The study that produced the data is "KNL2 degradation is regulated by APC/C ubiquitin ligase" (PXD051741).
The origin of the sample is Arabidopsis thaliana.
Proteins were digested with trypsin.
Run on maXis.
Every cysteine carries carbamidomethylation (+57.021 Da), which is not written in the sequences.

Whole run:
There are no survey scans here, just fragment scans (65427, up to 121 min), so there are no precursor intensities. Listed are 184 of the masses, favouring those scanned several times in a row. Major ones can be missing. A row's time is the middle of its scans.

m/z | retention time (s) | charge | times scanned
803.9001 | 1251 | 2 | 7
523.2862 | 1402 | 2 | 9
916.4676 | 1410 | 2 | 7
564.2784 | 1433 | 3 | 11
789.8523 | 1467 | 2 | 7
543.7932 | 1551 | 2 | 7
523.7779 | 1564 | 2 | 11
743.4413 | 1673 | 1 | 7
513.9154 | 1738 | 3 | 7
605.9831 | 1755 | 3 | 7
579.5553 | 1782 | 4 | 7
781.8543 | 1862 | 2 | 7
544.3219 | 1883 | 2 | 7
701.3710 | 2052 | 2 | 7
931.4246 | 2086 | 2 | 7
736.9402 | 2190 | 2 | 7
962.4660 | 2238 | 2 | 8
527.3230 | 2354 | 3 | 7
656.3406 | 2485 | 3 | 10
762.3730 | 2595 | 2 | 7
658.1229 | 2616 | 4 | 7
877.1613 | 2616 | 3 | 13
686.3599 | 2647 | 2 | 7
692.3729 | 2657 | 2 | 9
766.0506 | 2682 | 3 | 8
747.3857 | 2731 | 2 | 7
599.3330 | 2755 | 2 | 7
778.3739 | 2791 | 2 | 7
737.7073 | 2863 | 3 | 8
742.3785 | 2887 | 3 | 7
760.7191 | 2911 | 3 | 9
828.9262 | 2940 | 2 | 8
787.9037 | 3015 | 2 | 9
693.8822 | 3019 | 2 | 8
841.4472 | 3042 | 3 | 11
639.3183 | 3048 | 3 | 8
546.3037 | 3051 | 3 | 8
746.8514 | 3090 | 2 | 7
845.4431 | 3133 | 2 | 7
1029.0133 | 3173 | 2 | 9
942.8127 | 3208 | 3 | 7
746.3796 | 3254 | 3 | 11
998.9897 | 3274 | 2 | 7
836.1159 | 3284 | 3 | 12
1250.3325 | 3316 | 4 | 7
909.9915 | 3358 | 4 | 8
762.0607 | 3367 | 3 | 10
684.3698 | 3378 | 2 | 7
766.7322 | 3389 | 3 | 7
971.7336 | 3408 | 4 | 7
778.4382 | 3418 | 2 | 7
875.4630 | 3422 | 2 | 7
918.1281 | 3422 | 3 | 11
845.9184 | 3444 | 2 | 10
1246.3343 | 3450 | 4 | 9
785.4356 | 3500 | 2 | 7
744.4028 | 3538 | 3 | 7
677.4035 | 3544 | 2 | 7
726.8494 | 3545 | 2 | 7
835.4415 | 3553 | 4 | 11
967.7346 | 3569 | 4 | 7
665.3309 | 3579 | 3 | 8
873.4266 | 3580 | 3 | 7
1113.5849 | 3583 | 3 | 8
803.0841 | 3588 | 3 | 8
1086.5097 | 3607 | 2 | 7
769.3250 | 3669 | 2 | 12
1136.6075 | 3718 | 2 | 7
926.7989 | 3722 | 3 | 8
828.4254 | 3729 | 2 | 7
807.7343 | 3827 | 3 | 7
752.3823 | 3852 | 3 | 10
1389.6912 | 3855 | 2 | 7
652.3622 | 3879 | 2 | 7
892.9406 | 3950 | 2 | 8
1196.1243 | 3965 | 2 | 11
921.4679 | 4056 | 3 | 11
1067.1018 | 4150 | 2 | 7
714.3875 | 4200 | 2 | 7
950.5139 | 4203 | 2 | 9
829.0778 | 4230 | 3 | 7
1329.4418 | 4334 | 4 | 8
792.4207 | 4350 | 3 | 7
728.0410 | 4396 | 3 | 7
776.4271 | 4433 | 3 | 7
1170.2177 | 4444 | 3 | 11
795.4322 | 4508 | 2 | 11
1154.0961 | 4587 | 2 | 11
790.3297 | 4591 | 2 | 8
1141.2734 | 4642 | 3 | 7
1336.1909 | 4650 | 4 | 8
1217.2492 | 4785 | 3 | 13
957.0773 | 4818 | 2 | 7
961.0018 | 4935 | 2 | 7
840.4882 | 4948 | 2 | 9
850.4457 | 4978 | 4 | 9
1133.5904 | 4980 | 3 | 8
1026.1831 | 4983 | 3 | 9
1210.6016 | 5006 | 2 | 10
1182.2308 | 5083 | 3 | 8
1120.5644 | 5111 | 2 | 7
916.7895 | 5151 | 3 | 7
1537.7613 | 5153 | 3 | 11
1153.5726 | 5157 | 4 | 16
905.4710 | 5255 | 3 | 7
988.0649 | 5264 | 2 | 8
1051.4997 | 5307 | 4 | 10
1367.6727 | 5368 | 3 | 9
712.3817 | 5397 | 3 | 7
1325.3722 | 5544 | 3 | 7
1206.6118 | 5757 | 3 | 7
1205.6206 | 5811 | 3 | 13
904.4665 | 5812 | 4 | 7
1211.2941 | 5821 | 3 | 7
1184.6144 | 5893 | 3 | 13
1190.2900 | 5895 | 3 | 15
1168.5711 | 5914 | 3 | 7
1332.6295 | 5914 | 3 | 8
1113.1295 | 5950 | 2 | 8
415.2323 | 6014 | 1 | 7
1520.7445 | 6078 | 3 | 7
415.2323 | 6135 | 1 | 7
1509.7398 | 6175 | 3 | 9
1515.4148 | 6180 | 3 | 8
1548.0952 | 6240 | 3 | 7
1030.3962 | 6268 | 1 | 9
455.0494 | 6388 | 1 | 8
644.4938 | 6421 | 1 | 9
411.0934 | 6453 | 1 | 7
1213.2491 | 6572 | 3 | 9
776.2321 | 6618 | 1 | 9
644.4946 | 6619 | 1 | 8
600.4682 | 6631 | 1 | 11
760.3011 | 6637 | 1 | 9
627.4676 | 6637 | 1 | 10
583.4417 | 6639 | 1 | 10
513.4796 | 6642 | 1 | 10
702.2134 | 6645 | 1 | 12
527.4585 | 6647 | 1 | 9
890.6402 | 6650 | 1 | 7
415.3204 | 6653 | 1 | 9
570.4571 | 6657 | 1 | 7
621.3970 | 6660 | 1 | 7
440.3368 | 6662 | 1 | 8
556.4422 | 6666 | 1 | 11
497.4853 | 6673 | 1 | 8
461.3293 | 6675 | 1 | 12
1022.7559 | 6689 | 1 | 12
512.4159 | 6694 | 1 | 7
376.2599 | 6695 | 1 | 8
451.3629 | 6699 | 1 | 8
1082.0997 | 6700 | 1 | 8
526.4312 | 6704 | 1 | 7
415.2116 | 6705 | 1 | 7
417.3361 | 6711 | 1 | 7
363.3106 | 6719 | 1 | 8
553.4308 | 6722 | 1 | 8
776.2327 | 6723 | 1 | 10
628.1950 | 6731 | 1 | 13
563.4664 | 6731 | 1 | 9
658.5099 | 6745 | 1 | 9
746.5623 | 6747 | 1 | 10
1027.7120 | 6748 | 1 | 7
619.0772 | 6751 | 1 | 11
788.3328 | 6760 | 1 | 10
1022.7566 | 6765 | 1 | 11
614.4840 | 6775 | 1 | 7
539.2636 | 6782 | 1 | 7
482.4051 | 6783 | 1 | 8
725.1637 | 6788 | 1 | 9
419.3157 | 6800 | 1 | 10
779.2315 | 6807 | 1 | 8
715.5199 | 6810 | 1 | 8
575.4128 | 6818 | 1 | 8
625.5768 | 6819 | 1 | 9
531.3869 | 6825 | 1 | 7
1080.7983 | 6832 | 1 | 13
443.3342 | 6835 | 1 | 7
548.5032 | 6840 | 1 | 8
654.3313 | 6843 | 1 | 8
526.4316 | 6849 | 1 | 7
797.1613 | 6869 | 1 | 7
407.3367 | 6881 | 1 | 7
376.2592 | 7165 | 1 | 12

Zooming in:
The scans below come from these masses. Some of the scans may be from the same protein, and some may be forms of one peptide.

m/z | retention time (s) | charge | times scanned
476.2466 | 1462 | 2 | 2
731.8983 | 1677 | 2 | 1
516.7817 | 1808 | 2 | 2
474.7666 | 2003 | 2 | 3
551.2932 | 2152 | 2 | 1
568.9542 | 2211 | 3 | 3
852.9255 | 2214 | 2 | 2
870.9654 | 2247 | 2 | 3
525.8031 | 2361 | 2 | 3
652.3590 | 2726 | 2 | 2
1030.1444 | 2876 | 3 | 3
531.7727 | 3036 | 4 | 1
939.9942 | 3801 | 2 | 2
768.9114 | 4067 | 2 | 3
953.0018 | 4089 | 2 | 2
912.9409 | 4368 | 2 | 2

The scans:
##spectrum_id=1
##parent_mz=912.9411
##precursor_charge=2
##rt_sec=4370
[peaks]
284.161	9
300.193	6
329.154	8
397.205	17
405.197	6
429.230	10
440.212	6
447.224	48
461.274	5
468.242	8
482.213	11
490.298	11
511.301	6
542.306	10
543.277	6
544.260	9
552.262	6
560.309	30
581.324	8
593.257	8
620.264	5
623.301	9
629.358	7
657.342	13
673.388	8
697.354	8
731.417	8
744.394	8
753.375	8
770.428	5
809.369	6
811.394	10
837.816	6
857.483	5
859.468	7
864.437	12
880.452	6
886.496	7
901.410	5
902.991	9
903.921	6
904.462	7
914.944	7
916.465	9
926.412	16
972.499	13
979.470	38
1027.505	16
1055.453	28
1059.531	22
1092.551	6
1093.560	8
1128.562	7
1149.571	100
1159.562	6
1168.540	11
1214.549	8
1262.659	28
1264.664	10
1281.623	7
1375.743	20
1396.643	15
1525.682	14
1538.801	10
Top hit: SLVEDLLEDSTAFEEK - very high
From: Zinc finger CCCH domain-containing protein 19 (NERD, Q9SIV5)
Peak assignments: y3 at 405.197; y4 at 552.262; y5 at 623.301; y7 at 811.394; y8 at 926.412; y9 at 1055.453; y10 at 1168.540; y11 at 1281.623; y12 at 1396.643; y13 at 1525.682; b3 at 300.193; b4 at 429.230; b5 at 544.260; b6 at 657.342; b7 at 770.428; parent-H2O²⁺ at 903.921

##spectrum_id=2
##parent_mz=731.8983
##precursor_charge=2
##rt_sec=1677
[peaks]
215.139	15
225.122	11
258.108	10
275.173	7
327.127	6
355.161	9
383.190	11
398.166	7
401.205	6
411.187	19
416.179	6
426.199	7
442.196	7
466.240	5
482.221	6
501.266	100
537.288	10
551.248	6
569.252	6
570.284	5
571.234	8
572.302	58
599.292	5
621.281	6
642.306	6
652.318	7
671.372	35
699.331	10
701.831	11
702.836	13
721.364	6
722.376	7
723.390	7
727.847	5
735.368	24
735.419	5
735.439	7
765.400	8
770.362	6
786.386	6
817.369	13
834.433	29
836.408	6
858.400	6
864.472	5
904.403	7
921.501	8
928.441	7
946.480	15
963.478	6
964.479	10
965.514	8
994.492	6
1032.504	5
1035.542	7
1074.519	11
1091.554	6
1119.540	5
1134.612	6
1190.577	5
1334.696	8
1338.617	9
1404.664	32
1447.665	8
Top hit: KAEVNYEIQQLK - high
From: DExH-box ATP-dependent RNA helicase DExH10 (HEN2, Q9ZVW2)
Peak assignments: y7 at 921.501; y8 at 1035.542; y9 at 1134.612; y11 at 1334.696; b7-NH3 at 817.369; parent-NH3²⁺ at 723.390
Likely interfering peptide: ELGEASAKPSEQEYVAPEQK (3+, m/z 730.69): y2 at 275.173; y4 at 501.266; y5 at 572.302; y6 at 671.372; y7 at 834.433; y8 at 963.478; y12 at 1404.664

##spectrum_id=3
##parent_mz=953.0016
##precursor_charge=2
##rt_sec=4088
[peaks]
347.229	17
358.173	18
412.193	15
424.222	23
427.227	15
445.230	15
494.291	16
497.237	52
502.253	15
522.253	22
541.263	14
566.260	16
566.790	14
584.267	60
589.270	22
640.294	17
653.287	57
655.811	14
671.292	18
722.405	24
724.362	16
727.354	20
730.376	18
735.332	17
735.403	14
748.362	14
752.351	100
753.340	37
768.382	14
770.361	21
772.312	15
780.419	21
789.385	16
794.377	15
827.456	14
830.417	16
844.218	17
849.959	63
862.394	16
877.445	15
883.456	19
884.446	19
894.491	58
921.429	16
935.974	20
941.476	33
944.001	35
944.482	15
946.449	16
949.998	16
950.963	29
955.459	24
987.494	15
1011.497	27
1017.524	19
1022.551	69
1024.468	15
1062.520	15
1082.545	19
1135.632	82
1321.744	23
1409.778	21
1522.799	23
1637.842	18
Top hit: [+26.0157]-AGIDNSSVLQATDLFISK - high
From: Chaperone protein ClpB4, mitochondrial (CLPB4, Q8VYJ7)
Peak assignments: y3 at 347.229; y4 at 494.291; y6 at 722.405; y8 at 894.491; y9 at 1022.551; y10 at 1135.632; y12 at 1321.744; y14 at 1522.799; y15 at 1637.842; b5 at 497.237; b6 at 584.267; b7 at 671.292; b8 at 770.361; b9 at 883.456; b10 at 1011.497; b11 at 1082.545; b6-H2O at 566.260; b7-H2O at 653.287; b8-H2O at 752.351; b8-NH3 at 753.340; parent-H2O²⁺ at 944.001; parent-NH3²⁺ at 944.482

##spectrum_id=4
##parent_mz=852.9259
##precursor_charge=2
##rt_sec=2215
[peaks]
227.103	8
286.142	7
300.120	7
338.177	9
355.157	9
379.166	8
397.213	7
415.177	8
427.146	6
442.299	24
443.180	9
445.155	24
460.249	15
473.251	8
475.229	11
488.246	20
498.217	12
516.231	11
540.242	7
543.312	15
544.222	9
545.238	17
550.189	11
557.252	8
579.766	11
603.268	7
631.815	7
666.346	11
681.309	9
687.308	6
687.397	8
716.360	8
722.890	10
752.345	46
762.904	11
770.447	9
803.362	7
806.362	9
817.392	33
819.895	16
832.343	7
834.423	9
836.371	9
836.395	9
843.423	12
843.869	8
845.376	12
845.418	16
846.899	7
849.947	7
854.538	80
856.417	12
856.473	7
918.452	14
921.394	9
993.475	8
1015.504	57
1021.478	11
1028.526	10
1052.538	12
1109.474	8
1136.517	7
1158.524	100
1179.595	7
Top hit: MEITSKPTELDGIDR - very high
From: Chaperone protein ClpB4, mitochondrial (CLPB4, Q8VYJ7)
Peak assignments: y4 at 460.249; y7 at 817.392; y8 at 918.452; y9 at 1015.504; y12²⁺ at 666.346; y13²⁺ at 722.890; b4 at 475.229

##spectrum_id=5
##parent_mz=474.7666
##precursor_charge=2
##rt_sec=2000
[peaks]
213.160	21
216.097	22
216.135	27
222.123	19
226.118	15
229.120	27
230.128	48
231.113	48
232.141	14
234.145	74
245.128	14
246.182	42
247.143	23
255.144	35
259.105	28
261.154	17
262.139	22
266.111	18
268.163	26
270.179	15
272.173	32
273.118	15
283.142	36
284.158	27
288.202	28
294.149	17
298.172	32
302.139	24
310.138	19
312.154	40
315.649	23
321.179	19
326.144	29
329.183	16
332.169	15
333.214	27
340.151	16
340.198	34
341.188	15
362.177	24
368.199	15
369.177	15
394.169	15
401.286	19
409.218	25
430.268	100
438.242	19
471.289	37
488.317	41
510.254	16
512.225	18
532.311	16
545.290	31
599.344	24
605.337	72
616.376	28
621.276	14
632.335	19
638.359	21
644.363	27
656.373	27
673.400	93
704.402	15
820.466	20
Top hit: QFGQSLLR - very high
From: Chaperone protein ClpB4, mitochondrial (CLPB4, Q8VYJ7)
Peak assignments: y2 at 288.202; y3 at 401.286; y4 at 488.317; y5 at 616.376; y6 at 673.400; y7 at 820.466; y4-NH3 at 471.289; y5-NH3 at 599.344; y6-NH3 at 656.373; b2-NH3 at 259.105

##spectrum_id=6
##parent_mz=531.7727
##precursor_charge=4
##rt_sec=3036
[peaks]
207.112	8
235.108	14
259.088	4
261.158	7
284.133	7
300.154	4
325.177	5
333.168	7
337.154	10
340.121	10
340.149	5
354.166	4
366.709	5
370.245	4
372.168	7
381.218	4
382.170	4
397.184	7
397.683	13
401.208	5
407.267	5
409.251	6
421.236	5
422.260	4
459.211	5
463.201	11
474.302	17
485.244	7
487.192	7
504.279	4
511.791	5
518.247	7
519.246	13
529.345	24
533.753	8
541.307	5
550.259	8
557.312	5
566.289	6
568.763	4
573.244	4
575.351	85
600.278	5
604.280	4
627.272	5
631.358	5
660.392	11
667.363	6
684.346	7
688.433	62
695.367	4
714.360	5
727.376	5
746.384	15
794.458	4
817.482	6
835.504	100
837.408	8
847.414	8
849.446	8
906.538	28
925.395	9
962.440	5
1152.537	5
Top hit: SHVGHFEMLNLLDSHFLK - high
From: Zinc finger CCCH domain-containing protein 19 (NERD, Q9SIV5)
Peak assignments: y3 at 407.267; y5 at 631.358; y6 at 746.384; b5 at 518.247; b7²⁺ at 397.683; b8 at 925.395; b8²⁺ at 463.201; b10 at 1152.537; y7-H2O²⁺ at 421.236

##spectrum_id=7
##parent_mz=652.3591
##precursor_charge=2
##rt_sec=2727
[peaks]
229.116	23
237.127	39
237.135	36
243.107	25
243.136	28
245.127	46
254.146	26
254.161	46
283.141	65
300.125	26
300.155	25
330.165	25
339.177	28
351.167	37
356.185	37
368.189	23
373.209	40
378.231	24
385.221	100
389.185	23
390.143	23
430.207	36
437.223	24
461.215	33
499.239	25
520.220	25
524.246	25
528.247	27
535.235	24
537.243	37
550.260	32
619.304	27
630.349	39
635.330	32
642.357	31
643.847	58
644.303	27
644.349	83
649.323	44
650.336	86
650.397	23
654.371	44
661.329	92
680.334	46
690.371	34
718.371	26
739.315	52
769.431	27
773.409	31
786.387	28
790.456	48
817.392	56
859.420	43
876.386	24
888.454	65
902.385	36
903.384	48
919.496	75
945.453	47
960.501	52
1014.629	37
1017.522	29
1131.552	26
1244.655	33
Top hit: RLDEFLNQLR - high
From: DExH-box ATP-dependent RNA helicase DExH10 (HEN2, Q9ZVW2)
Peak assignments: y6 at 790.456; y7 at 919.496; b3 at 385.221; b5 at 661.329; b7 at 888.454; b3-NH3 at 368.189; b5-NH3 at 644.303; parent-NH3²⁺ at 643.847; parent-NH3²⁺+i at 644.349

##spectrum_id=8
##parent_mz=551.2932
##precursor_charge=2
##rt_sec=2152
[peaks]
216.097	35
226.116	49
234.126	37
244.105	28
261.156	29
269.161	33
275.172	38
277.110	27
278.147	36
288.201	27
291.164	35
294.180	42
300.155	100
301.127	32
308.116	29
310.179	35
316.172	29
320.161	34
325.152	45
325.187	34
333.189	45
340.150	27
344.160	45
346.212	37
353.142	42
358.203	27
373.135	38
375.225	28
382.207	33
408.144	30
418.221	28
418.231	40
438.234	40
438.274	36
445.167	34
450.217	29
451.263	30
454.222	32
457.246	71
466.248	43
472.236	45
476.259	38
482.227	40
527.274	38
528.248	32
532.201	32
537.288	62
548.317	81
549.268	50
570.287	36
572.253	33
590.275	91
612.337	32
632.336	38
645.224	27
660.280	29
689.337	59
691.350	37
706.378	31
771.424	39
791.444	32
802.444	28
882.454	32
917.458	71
Top hit: AIDLVDEAGAK - very high
From: Chaperone protein ClpB4, mitochondrial (CLPB4, Q8VYJ7)
Peak assignments: y3 at 275.172; y4 at 346.212; y6 at 590.275; y7 at 689.337; y8 at 802.444; y9 at 917.458; b3 at 300.155; y5-H2O at 457.246

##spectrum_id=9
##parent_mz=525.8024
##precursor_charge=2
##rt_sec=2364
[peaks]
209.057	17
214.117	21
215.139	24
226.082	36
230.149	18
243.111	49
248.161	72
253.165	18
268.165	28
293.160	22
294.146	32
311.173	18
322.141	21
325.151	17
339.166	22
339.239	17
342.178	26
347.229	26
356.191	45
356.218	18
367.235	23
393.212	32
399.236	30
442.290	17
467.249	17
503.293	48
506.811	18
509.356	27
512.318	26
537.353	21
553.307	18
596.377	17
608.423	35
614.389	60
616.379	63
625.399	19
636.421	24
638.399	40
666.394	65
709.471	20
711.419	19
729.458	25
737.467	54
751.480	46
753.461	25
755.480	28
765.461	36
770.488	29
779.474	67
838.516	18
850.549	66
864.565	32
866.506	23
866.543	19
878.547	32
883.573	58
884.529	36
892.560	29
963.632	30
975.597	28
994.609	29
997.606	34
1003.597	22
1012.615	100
Top hit: YGTLLSLQR - high
From: Chaperone protein ClpB4, mitochondrial (CLPB4, Q8VYJ7)
Peak assignments: y4 at 503.293; y5 at 616.379; y6 at 729.458; b3 at 322.141; y3-NH3 at 399.236; a3 at 294.146

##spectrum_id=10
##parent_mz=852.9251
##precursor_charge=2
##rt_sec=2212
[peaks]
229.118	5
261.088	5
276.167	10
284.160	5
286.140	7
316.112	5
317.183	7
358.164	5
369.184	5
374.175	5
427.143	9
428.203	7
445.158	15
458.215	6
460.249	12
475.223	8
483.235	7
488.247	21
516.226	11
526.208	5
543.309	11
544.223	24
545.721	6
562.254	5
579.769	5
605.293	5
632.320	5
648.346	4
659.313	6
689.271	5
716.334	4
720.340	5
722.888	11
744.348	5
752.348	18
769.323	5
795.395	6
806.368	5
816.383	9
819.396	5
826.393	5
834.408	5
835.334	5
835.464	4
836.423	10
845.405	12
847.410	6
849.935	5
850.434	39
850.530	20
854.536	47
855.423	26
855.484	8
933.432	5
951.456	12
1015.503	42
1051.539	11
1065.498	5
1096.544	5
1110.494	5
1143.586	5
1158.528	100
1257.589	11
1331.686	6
The same precursor as scan 4 and at about the same time. Shared peaks include that scan's b4, y4, y9 and y13²⁺.
Top hit: MEITSKPTELDGIDR - high
From: Chaperone protein ClpB4, mitochondrial (CLPB4, Q8VYJ7)
Peak assignments: y4 at 460.249; y9 at 1015.503; y10 at 1143.586; y12 at 1331.686; y13²⁺ at 722.888; b2 at 261.088; b3 at 374.175; b4 at 475.223; b5 at 562.254

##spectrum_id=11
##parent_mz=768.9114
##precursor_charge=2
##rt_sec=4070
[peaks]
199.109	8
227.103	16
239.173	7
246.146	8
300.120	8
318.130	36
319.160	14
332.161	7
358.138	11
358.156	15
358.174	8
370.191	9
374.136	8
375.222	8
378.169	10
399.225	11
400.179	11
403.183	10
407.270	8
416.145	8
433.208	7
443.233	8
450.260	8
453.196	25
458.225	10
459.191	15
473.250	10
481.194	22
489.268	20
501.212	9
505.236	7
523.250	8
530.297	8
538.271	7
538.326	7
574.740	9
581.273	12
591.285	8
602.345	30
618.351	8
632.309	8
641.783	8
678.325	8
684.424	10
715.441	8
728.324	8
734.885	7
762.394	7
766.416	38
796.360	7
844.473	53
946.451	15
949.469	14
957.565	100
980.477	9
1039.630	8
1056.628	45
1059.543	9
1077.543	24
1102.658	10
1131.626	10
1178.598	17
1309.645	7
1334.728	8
Top hit: TTDYVLEILNLDK - very high
From: Zinc finger CCCH domain-containing protein 19 (NERD, Q9SIV5)
Peak assignments: y3 at 375.222; y4 at 489.268; y5 at 602.345; y6 at 715.441; y7 at 844.473; y8 at 957.565; y9 at 1056.628; y11 at 1334.728; b3 at 318.130; b4 at 481.194; b3-H2O at 300.120; a4 at 453.196; internal DYV at 378.169

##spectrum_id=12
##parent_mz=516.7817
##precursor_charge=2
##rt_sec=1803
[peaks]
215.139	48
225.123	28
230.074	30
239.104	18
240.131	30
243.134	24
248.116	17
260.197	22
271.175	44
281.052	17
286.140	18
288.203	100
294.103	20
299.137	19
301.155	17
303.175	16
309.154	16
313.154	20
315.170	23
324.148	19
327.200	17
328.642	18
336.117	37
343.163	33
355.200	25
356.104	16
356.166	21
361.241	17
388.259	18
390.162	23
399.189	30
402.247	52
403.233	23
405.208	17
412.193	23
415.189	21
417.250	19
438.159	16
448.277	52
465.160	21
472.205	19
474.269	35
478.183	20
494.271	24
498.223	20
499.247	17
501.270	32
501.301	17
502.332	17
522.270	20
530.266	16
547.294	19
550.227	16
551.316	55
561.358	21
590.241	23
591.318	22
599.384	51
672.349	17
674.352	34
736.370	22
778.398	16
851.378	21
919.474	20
Top hit: IENDLSTLK - very high
From: Chaperone protein ClpB4, mitochondrial (CLPB4, Q8VYJ7)
Peak assignments: y2 at 260.197; y3 at 361.241; y4 at 448.277; y5 at 561.358; y8 at 919.474; b2 at 243.134; b4 at 472.205; b2-H2O at 225.123; a2 at 215.139

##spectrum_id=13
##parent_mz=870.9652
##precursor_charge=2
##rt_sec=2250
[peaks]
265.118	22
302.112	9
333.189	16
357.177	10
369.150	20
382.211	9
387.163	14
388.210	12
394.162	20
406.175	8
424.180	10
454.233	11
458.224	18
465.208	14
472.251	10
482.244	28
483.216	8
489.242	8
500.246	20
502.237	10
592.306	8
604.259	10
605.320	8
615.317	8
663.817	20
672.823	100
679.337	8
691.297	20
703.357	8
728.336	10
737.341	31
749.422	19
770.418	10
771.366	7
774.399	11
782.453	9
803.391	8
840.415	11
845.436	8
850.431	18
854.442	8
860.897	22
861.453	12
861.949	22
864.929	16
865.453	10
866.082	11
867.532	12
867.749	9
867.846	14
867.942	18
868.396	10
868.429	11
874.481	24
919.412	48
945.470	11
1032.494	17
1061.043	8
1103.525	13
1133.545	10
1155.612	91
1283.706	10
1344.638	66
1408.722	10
Top hit: NELTKPLQQLQDSAR - high
From: DExH-box ATP-dependent RNA helicase DExH10 (HEN2, Q9ZVW2)
Peak assignments: y3 at 333.189; y8 at 945.470; y10 at 1155.612; y11 at 1283.706; y13²⁺ at 749.422; b3 at 357.177; b4 at 458.224
Likely interfering peptide: TYEPNTIDLSDQGER (2+, m/z 869.40): b2 at 265.118; b3 at 394.162; y4 at 489.242; y6 at 691.297; y8 at 919.412; y9 at 1032.494; y10 at 1133.545; y12 at 1344.638

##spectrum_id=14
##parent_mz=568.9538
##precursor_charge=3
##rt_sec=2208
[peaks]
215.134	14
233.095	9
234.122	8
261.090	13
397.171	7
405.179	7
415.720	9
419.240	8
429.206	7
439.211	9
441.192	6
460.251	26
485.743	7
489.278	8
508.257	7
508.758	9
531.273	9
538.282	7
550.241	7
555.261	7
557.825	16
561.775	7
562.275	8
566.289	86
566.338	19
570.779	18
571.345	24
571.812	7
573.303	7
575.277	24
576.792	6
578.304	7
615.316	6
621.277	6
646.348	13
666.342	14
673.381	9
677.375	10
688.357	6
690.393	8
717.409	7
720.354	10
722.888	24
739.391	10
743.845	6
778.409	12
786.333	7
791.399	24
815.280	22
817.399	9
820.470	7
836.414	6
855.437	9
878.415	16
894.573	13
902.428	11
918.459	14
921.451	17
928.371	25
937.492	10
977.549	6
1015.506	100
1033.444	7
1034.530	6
Same neutral mass as scan 4, at another charge and at about the same time. Shared peaks include scan 4's y4, y7, y8, y9, y12²⁺ and y13²⁺.
Top hit: MEITSKPTELDGIDR - very high
From: Chaperone protein ClpB4, mitochondrial (CLPB4, Q8VYJ7)
Peak assignments: y4 at 460.251; y5 at 575.277; y6 at 688.357; y7 at 817.399; y8 at 918.459; y9 at 1015.506; y9²⁺ at 508.257; y12²⁺ at 666.342; y13²⁺ at 722.888; b2 at 261.090; y14-H2O²⁺ at 778.409; a2 at 233.095; y9²⁺+i at 508.758

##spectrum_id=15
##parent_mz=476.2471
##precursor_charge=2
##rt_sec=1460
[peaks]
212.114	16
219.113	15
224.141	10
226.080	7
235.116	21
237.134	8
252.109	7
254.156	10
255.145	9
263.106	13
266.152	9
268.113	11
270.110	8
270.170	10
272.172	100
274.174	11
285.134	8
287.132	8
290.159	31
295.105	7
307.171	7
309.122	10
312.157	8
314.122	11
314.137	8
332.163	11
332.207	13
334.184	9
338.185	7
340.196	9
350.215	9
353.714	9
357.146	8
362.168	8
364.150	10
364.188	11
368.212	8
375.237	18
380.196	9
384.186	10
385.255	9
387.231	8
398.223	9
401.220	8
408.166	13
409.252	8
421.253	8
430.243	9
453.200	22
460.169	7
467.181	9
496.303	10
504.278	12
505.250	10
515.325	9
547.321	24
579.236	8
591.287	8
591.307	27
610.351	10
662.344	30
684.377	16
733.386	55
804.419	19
Top hit: FAAASESLR - very high
From: DExH-box ATP-dependent RNA helicase DExH10 (HEN2, Q9ZVW2)
Peak assignments: y3 at 375.237; y4 at 504.278; y5 at 591.307; y6 at 662.344; y7 at 733.386; y8 at 804.419; b2 at 219.113

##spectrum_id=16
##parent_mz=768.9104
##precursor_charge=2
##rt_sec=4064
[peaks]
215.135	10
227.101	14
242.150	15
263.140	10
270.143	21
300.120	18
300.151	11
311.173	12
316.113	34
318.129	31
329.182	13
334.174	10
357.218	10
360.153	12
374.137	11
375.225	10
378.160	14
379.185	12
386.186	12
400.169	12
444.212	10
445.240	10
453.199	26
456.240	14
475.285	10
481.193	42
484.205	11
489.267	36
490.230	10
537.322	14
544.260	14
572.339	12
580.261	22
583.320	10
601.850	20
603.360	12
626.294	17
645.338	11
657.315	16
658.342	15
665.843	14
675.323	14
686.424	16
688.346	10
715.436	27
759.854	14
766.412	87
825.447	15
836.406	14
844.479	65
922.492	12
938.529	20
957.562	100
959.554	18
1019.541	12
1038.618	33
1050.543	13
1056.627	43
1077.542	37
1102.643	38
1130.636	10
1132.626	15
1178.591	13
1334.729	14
The same precursor as scan 11 and at about the same time. The peaks in common include that scan's b4, y3, y4, y6, y7, y8, y9 and y11.
Top hit: TTDYVLEILNLDK - very high
From: Zinc finger CCCH domain-containing protein 19 (NERD, Q9SIV5)
Peak assignments: y3 at 375.225; y4 at 489.267; y6 at 715.436; y7 at 844.479; y8 at 957.562; y9 at 1056.627; y11 at 1334.729; b3 at 318.129; b4 at 481.193; b5 at 580.261; y9-H2O at 1038.618; b3-H2O at 300.120; a4 at 453.199

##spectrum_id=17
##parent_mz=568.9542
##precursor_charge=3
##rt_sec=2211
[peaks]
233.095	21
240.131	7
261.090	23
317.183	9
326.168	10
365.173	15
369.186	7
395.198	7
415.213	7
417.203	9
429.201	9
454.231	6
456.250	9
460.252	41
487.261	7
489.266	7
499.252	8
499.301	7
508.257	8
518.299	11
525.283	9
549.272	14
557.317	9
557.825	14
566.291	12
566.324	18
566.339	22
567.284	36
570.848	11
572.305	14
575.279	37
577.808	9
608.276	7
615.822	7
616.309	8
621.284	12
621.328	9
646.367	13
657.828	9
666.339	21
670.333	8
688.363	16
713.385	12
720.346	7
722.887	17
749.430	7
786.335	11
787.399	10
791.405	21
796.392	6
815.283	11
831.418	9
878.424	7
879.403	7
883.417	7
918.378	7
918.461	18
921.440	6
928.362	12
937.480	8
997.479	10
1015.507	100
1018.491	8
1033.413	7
Same precursor as scan 14 and at about the same time. The peaks in common include scan 14's y4, y5, y6, y8, y9, y9²⁺, y12²⁺ and y13²⁺.
Top hit: MEITSKPTELDGIDR - very high
From: Chaperone protein ClpB4, mitochondrial (CLPB4, Q8VYJ7)
Peak assignments: y4 at 460.252; y5 at 575.279; y6 at 688.363; y8 at 918.461; y9 at 1015.507; y9²⁺ at 508.257; y10²⁺ at 572.305; y11²⁺ at 615.822; y12²⁺ at 666.339; y13²⁺ at 722.887; b2 at 261.090; b7 at 787.399; y9-H2O²⁺ at 499.252; y12-NH3²⁺ at 657.828; a2 at 233.095; internal TSK at 317.183

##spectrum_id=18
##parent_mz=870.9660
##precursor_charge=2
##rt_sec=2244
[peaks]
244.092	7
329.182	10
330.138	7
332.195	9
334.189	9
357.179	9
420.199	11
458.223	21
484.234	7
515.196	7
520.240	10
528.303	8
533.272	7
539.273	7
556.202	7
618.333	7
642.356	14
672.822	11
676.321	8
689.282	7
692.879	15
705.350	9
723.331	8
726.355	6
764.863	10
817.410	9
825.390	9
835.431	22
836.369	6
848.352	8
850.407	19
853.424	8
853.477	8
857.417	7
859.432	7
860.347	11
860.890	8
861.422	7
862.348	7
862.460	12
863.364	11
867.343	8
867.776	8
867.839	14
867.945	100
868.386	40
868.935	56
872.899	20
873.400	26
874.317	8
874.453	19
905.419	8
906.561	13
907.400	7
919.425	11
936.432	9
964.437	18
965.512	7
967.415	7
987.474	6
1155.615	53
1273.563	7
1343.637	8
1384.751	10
Same precursor as scan 13 and at about the same time. Shared peaks include that scan's b3, b4 and y10.
Top hit: NELTKPLQQLQDSAR - high
From: DExH-box ATP-dependent RNA helicase DExH10 (HEN2, Q9ZVW2)
Peak assignments: y7 at 817.410; y10 at 1155.615; y11²⁺ at 642.356; y12 at 1384.751; y12²⁺ at 692.879; b2 at 244.092; b3 at 357.179; b4 at 458.223; a3 at 329.182

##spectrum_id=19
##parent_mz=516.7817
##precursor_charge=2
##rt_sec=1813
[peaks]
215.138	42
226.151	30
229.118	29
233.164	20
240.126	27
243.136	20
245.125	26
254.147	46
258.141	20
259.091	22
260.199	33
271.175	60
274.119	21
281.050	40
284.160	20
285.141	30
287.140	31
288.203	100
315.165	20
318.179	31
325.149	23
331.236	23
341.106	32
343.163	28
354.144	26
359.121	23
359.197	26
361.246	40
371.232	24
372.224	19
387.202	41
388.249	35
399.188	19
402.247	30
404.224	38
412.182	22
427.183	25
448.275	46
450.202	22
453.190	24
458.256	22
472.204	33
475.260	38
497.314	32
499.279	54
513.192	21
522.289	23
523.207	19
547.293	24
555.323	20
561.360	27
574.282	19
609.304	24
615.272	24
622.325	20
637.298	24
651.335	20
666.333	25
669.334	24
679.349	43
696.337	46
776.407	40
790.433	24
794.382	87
The same precursor as scan 12 and at about the same time. Shared peaks include scan 12's b2, b4, y2, y3, y4 and y5.
Top hit: IENDLSTLK - very high
From: Chaperone protein ClpB4, mitochondrial (CLPB4, Q8VYJ7)
Peak assignments: y2 at 260.199; y3 at 361.246; y4 at 448.275; y5 at 561.360; y7 at 790.433; b2 at 243.136; b4 at 472.204; y7-NH3²⁺ at 387.202; a2 at 215.138

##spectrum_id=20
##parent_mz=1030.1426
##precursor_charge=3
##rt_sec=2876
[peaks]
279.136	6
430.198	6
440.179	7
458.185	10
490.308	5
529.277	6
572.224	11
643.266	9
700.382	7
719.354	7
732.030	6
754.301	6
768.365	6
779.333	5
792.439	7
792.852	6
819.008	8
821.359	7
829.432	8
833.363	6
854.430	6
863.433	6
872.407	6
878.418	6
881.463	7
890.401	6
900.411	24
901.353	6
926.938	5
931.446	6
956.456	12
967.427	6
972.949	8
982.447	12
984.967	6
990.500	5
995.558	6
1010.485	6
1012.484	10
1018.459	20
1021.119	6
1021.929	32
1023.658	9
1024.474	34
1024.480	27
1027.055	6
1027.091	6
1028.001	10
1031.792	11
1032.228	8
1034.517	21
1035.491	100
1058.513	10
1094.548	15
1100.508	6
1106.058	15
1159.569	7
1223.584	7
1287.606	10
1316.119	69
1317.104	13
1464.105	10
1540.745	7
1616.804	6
Top hit: EGDGVGGAEEAGQTVDLEEIREENQELSK - low
From: Zinc finger CCCH domain-containing protein 19 (NERD, Q9SIV5), if the peptide is right
Peak assignments: y13 at 1616.804; y19²⁺ at 1094.548; y21²⁺ at 1223.584; y23²⁺ at 1287.606; y24²⁺ at 1316.119; b5 at 458.185; b7 at 572.224; b8 at 643.266; b10 at 901.353; b5-H2O at 440.179; b9-H2O at 754.301; parent-NH3³⁺ at 1024.474

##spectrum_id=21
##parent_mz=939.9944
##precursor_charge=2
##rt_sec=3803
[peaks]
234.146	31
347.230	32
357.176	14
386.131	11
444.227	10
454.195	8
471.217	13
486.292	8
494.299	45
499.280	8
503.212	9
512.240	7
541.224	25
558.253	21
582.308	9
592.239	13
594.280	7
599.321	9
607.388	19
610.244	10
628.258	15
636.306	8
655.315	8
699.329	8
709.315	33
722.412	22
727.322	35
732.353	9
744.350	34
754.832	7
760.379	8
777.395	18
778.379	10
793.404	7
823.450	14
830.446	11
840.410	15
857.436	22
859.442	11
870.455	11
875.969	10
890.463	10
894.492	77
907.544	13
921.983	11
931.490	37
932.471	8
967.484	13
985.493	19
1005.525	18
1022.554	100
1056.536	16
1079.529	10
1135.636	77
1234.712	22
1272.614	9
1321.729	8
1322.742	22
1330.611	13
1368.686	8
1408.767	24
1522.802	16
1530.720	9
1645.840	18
Compared with scan 3, this peptide measures about 26.01 Da lighter. The peaks in common include that scan's y3, y4, y6, y8, y9, y10, y12 and y14. Moved by the same mass: scan 3's b5 to 471.217, b6 to 558.253, b8 to 744.350, b9 to 857.436, b10 to 985.493.
Top hit: AGIDNSSVLQATDLFISK - very high
From: Chaperone protein ClpB4, mitochondrial (CLPB4, Q8VYJ7)
Peak assignments: y2 at 234.146; y3 at 347.230; y4 at 494.299; y5 at 607.388; y6 at 722.412; y7 at 823.450; y8 at 894.492; y9 at 1022.554; y10 at 1135.636; y11 at 1234.712; y12 at 1321.729; y13 at 1408.767; y14 at 1522.802; y16²⁺ at 875.969; b4 at 357.176; b5 at 471.217; b6 at 558.253; b8 at 744.350; b9 at 857.436; b10 at 985.493; b11 at 1056.536; b13 at 1272.614; b16 at 1645.840; y9-NH3 at 1005.525; b5-NH3 at 454.195; b6-NH3 at 541.224; b7-NH3 at 628.258; b8-NH3 at 727.322; b9-NH3 at 840.410; b10-H2O at 967.484; b14-NH3 at 1368.686; parent-NH3²⁺ at 931.490

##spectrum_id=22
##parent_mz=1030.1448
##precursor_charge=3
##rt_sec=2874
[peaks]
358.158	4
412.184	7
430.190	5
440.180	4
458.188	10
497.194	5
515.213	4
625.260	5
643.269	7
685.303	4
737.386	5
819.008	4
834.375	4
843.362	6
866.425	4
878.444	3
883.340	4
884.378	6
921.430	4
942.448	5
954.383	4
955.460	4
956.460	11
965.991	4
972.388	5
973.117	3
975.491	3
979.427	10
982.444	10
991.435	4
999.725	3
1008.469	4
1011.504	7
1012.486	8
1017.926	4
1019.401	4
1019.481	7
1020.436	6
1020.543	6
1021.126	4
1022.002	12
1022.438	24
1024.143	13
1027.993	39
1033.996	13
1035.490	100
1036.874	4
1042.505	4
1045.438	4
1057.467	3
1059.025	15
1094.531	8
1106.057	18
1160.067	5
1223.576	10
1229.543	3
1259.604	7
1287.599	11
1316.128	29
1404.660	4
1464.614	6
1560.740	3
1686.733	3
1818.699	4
Top hit: EGDGVGGAEEAGQTVDLEEIREENQELSK - low
From: Zinc finger CCCH domain-containing protein 19 (NERD, Q9SIV5), if the peptide is right
Peak assignments: y14²⁺ at 866.425; y18²⁺ at 1059.025; y19²⁺ at 1094.531; y21²⁺ at 1223.576; y23²⁺ at 1287.599; y24²⁺ at 1316.128; b5 at 458.188; b6 at 515.213; b8 at 643.269; b11 at 972.388; y17-NH3²⁺ at 1022.002; b5-H2O at 440.180; b6-H2O at 497.194; b8-H2O at 625.260; b10-H2O at 883.340; b11-H2O at 954.383; a5 at 430.190; parent-H2O³⁺ at 1024.143; internal DLE at 358.158

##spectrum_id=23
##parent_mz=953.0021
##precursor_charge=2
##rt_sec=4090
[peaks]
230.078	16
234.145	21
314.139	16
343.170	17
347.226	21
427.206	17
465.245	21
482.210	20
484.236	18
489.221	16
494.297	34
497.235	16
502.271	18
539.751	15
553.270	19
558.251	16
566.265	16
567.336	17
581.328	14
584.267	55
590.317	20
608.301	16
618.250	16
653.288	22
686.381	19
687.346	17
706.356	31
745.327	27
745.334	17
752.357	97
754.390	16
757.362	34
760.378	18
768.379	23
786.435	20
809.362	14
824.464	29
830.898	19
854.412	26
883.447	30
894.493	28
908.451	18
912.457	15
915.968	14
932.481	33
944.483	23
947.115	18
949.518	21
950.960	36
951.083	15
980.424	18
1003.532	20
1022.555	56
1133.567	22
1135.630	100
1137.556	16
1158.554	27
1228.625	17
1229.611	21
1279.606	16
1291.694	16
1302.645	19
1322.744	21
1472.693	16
Top hit: [+26.0157]-AGIDNSSVLQATDLFISK - low
From: Chaperone protein ClpB4, mitochondrial (CLPB4, Q8VYJ7), if the peptide is right
Peak assignments: y2 at 234.145; y3 at 347.226; y4 at 494.297; y8 at 894.493; y9 at 1022.555; y10 at 1135.630; b5 at 497.235; b6 at 584.267; b9 at 883.447; b7-H2O at 653.288; b8-H2O at 752.357; parent-NH3²⁺ at 944.483

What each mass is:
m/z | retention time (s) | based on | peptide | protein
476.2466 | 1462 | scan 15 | FAAASESLR | HEN2
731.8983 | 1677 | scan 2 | KAEVNYEIQQLK | HEN2
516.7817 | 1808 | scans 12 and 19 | IENDLSTLK | CLPB4
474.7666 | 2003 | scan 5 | QFGQSLLR | CLPB4
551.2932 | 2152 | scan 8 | AIDLVDEAGAK | CLPB4
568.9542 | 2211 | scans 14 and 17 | MEITSKPTELDGIDR | CLPB4
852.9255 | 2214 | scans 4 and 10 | MEITSKPTELDGIDR | CLPB4
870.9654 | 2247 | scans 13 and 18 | NELTKPLQQLQDSAR | HEN2
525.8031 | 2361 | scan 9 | YGTLLSLQR | CLPB4
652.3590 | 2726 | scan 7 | RLDEFLNQLR | HEN2
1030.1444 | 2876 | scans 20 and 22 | EGDGVGGAEEAGQTVDLEEIREENQELSK (uncertain) | NERD, if the peptide is right
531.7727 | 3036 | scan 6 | SHVGHFEMLNLLDSHFLK | NERD
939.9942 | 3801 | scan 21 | AGIDNSSVLQATDLFISK | CLPB4
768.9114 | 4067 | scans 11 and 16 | TTDYVLEILNLDK | NERD
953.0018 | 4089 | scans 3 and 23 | [+26.0157]-AGIDNSSVLQATDLFISK | CLPB4
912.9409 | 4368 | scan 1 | SLVEDLLEDSTAFEEK | NERD

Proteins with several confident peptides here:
- Scans 1, 6, 11 and 16: 3 peptides of Zinc finger CCCH domain-containing protein 19 (NERD, Q9SIV5). These scans cover residues 867-884, 958-973 and 1013-1025 of its 1773 residues. Scans 20 and 22 may belong here too.
- Scans 2, 7, 13, 15 and 18: 4 peptides of DExH-box ATP-dependent RNA helicase DExH10 (HEN2, Q9ZVW2). These scans cover residues 777-788, 878-892, 952-961 and 976-984 of its 995 residues.
- Scans 3, 4, 5, 8, 9, 10, 12, 14, 17, 19 and 21: 6 peptides of Chaperone protein ClpB4, mitochondrial (CLPB4, Q8VYJ7). These scans cover residues 135-152, 471-481, 484-498, 525-533, 584-592 and 606-613 of its 964 residues. Scan 23 may belong here too.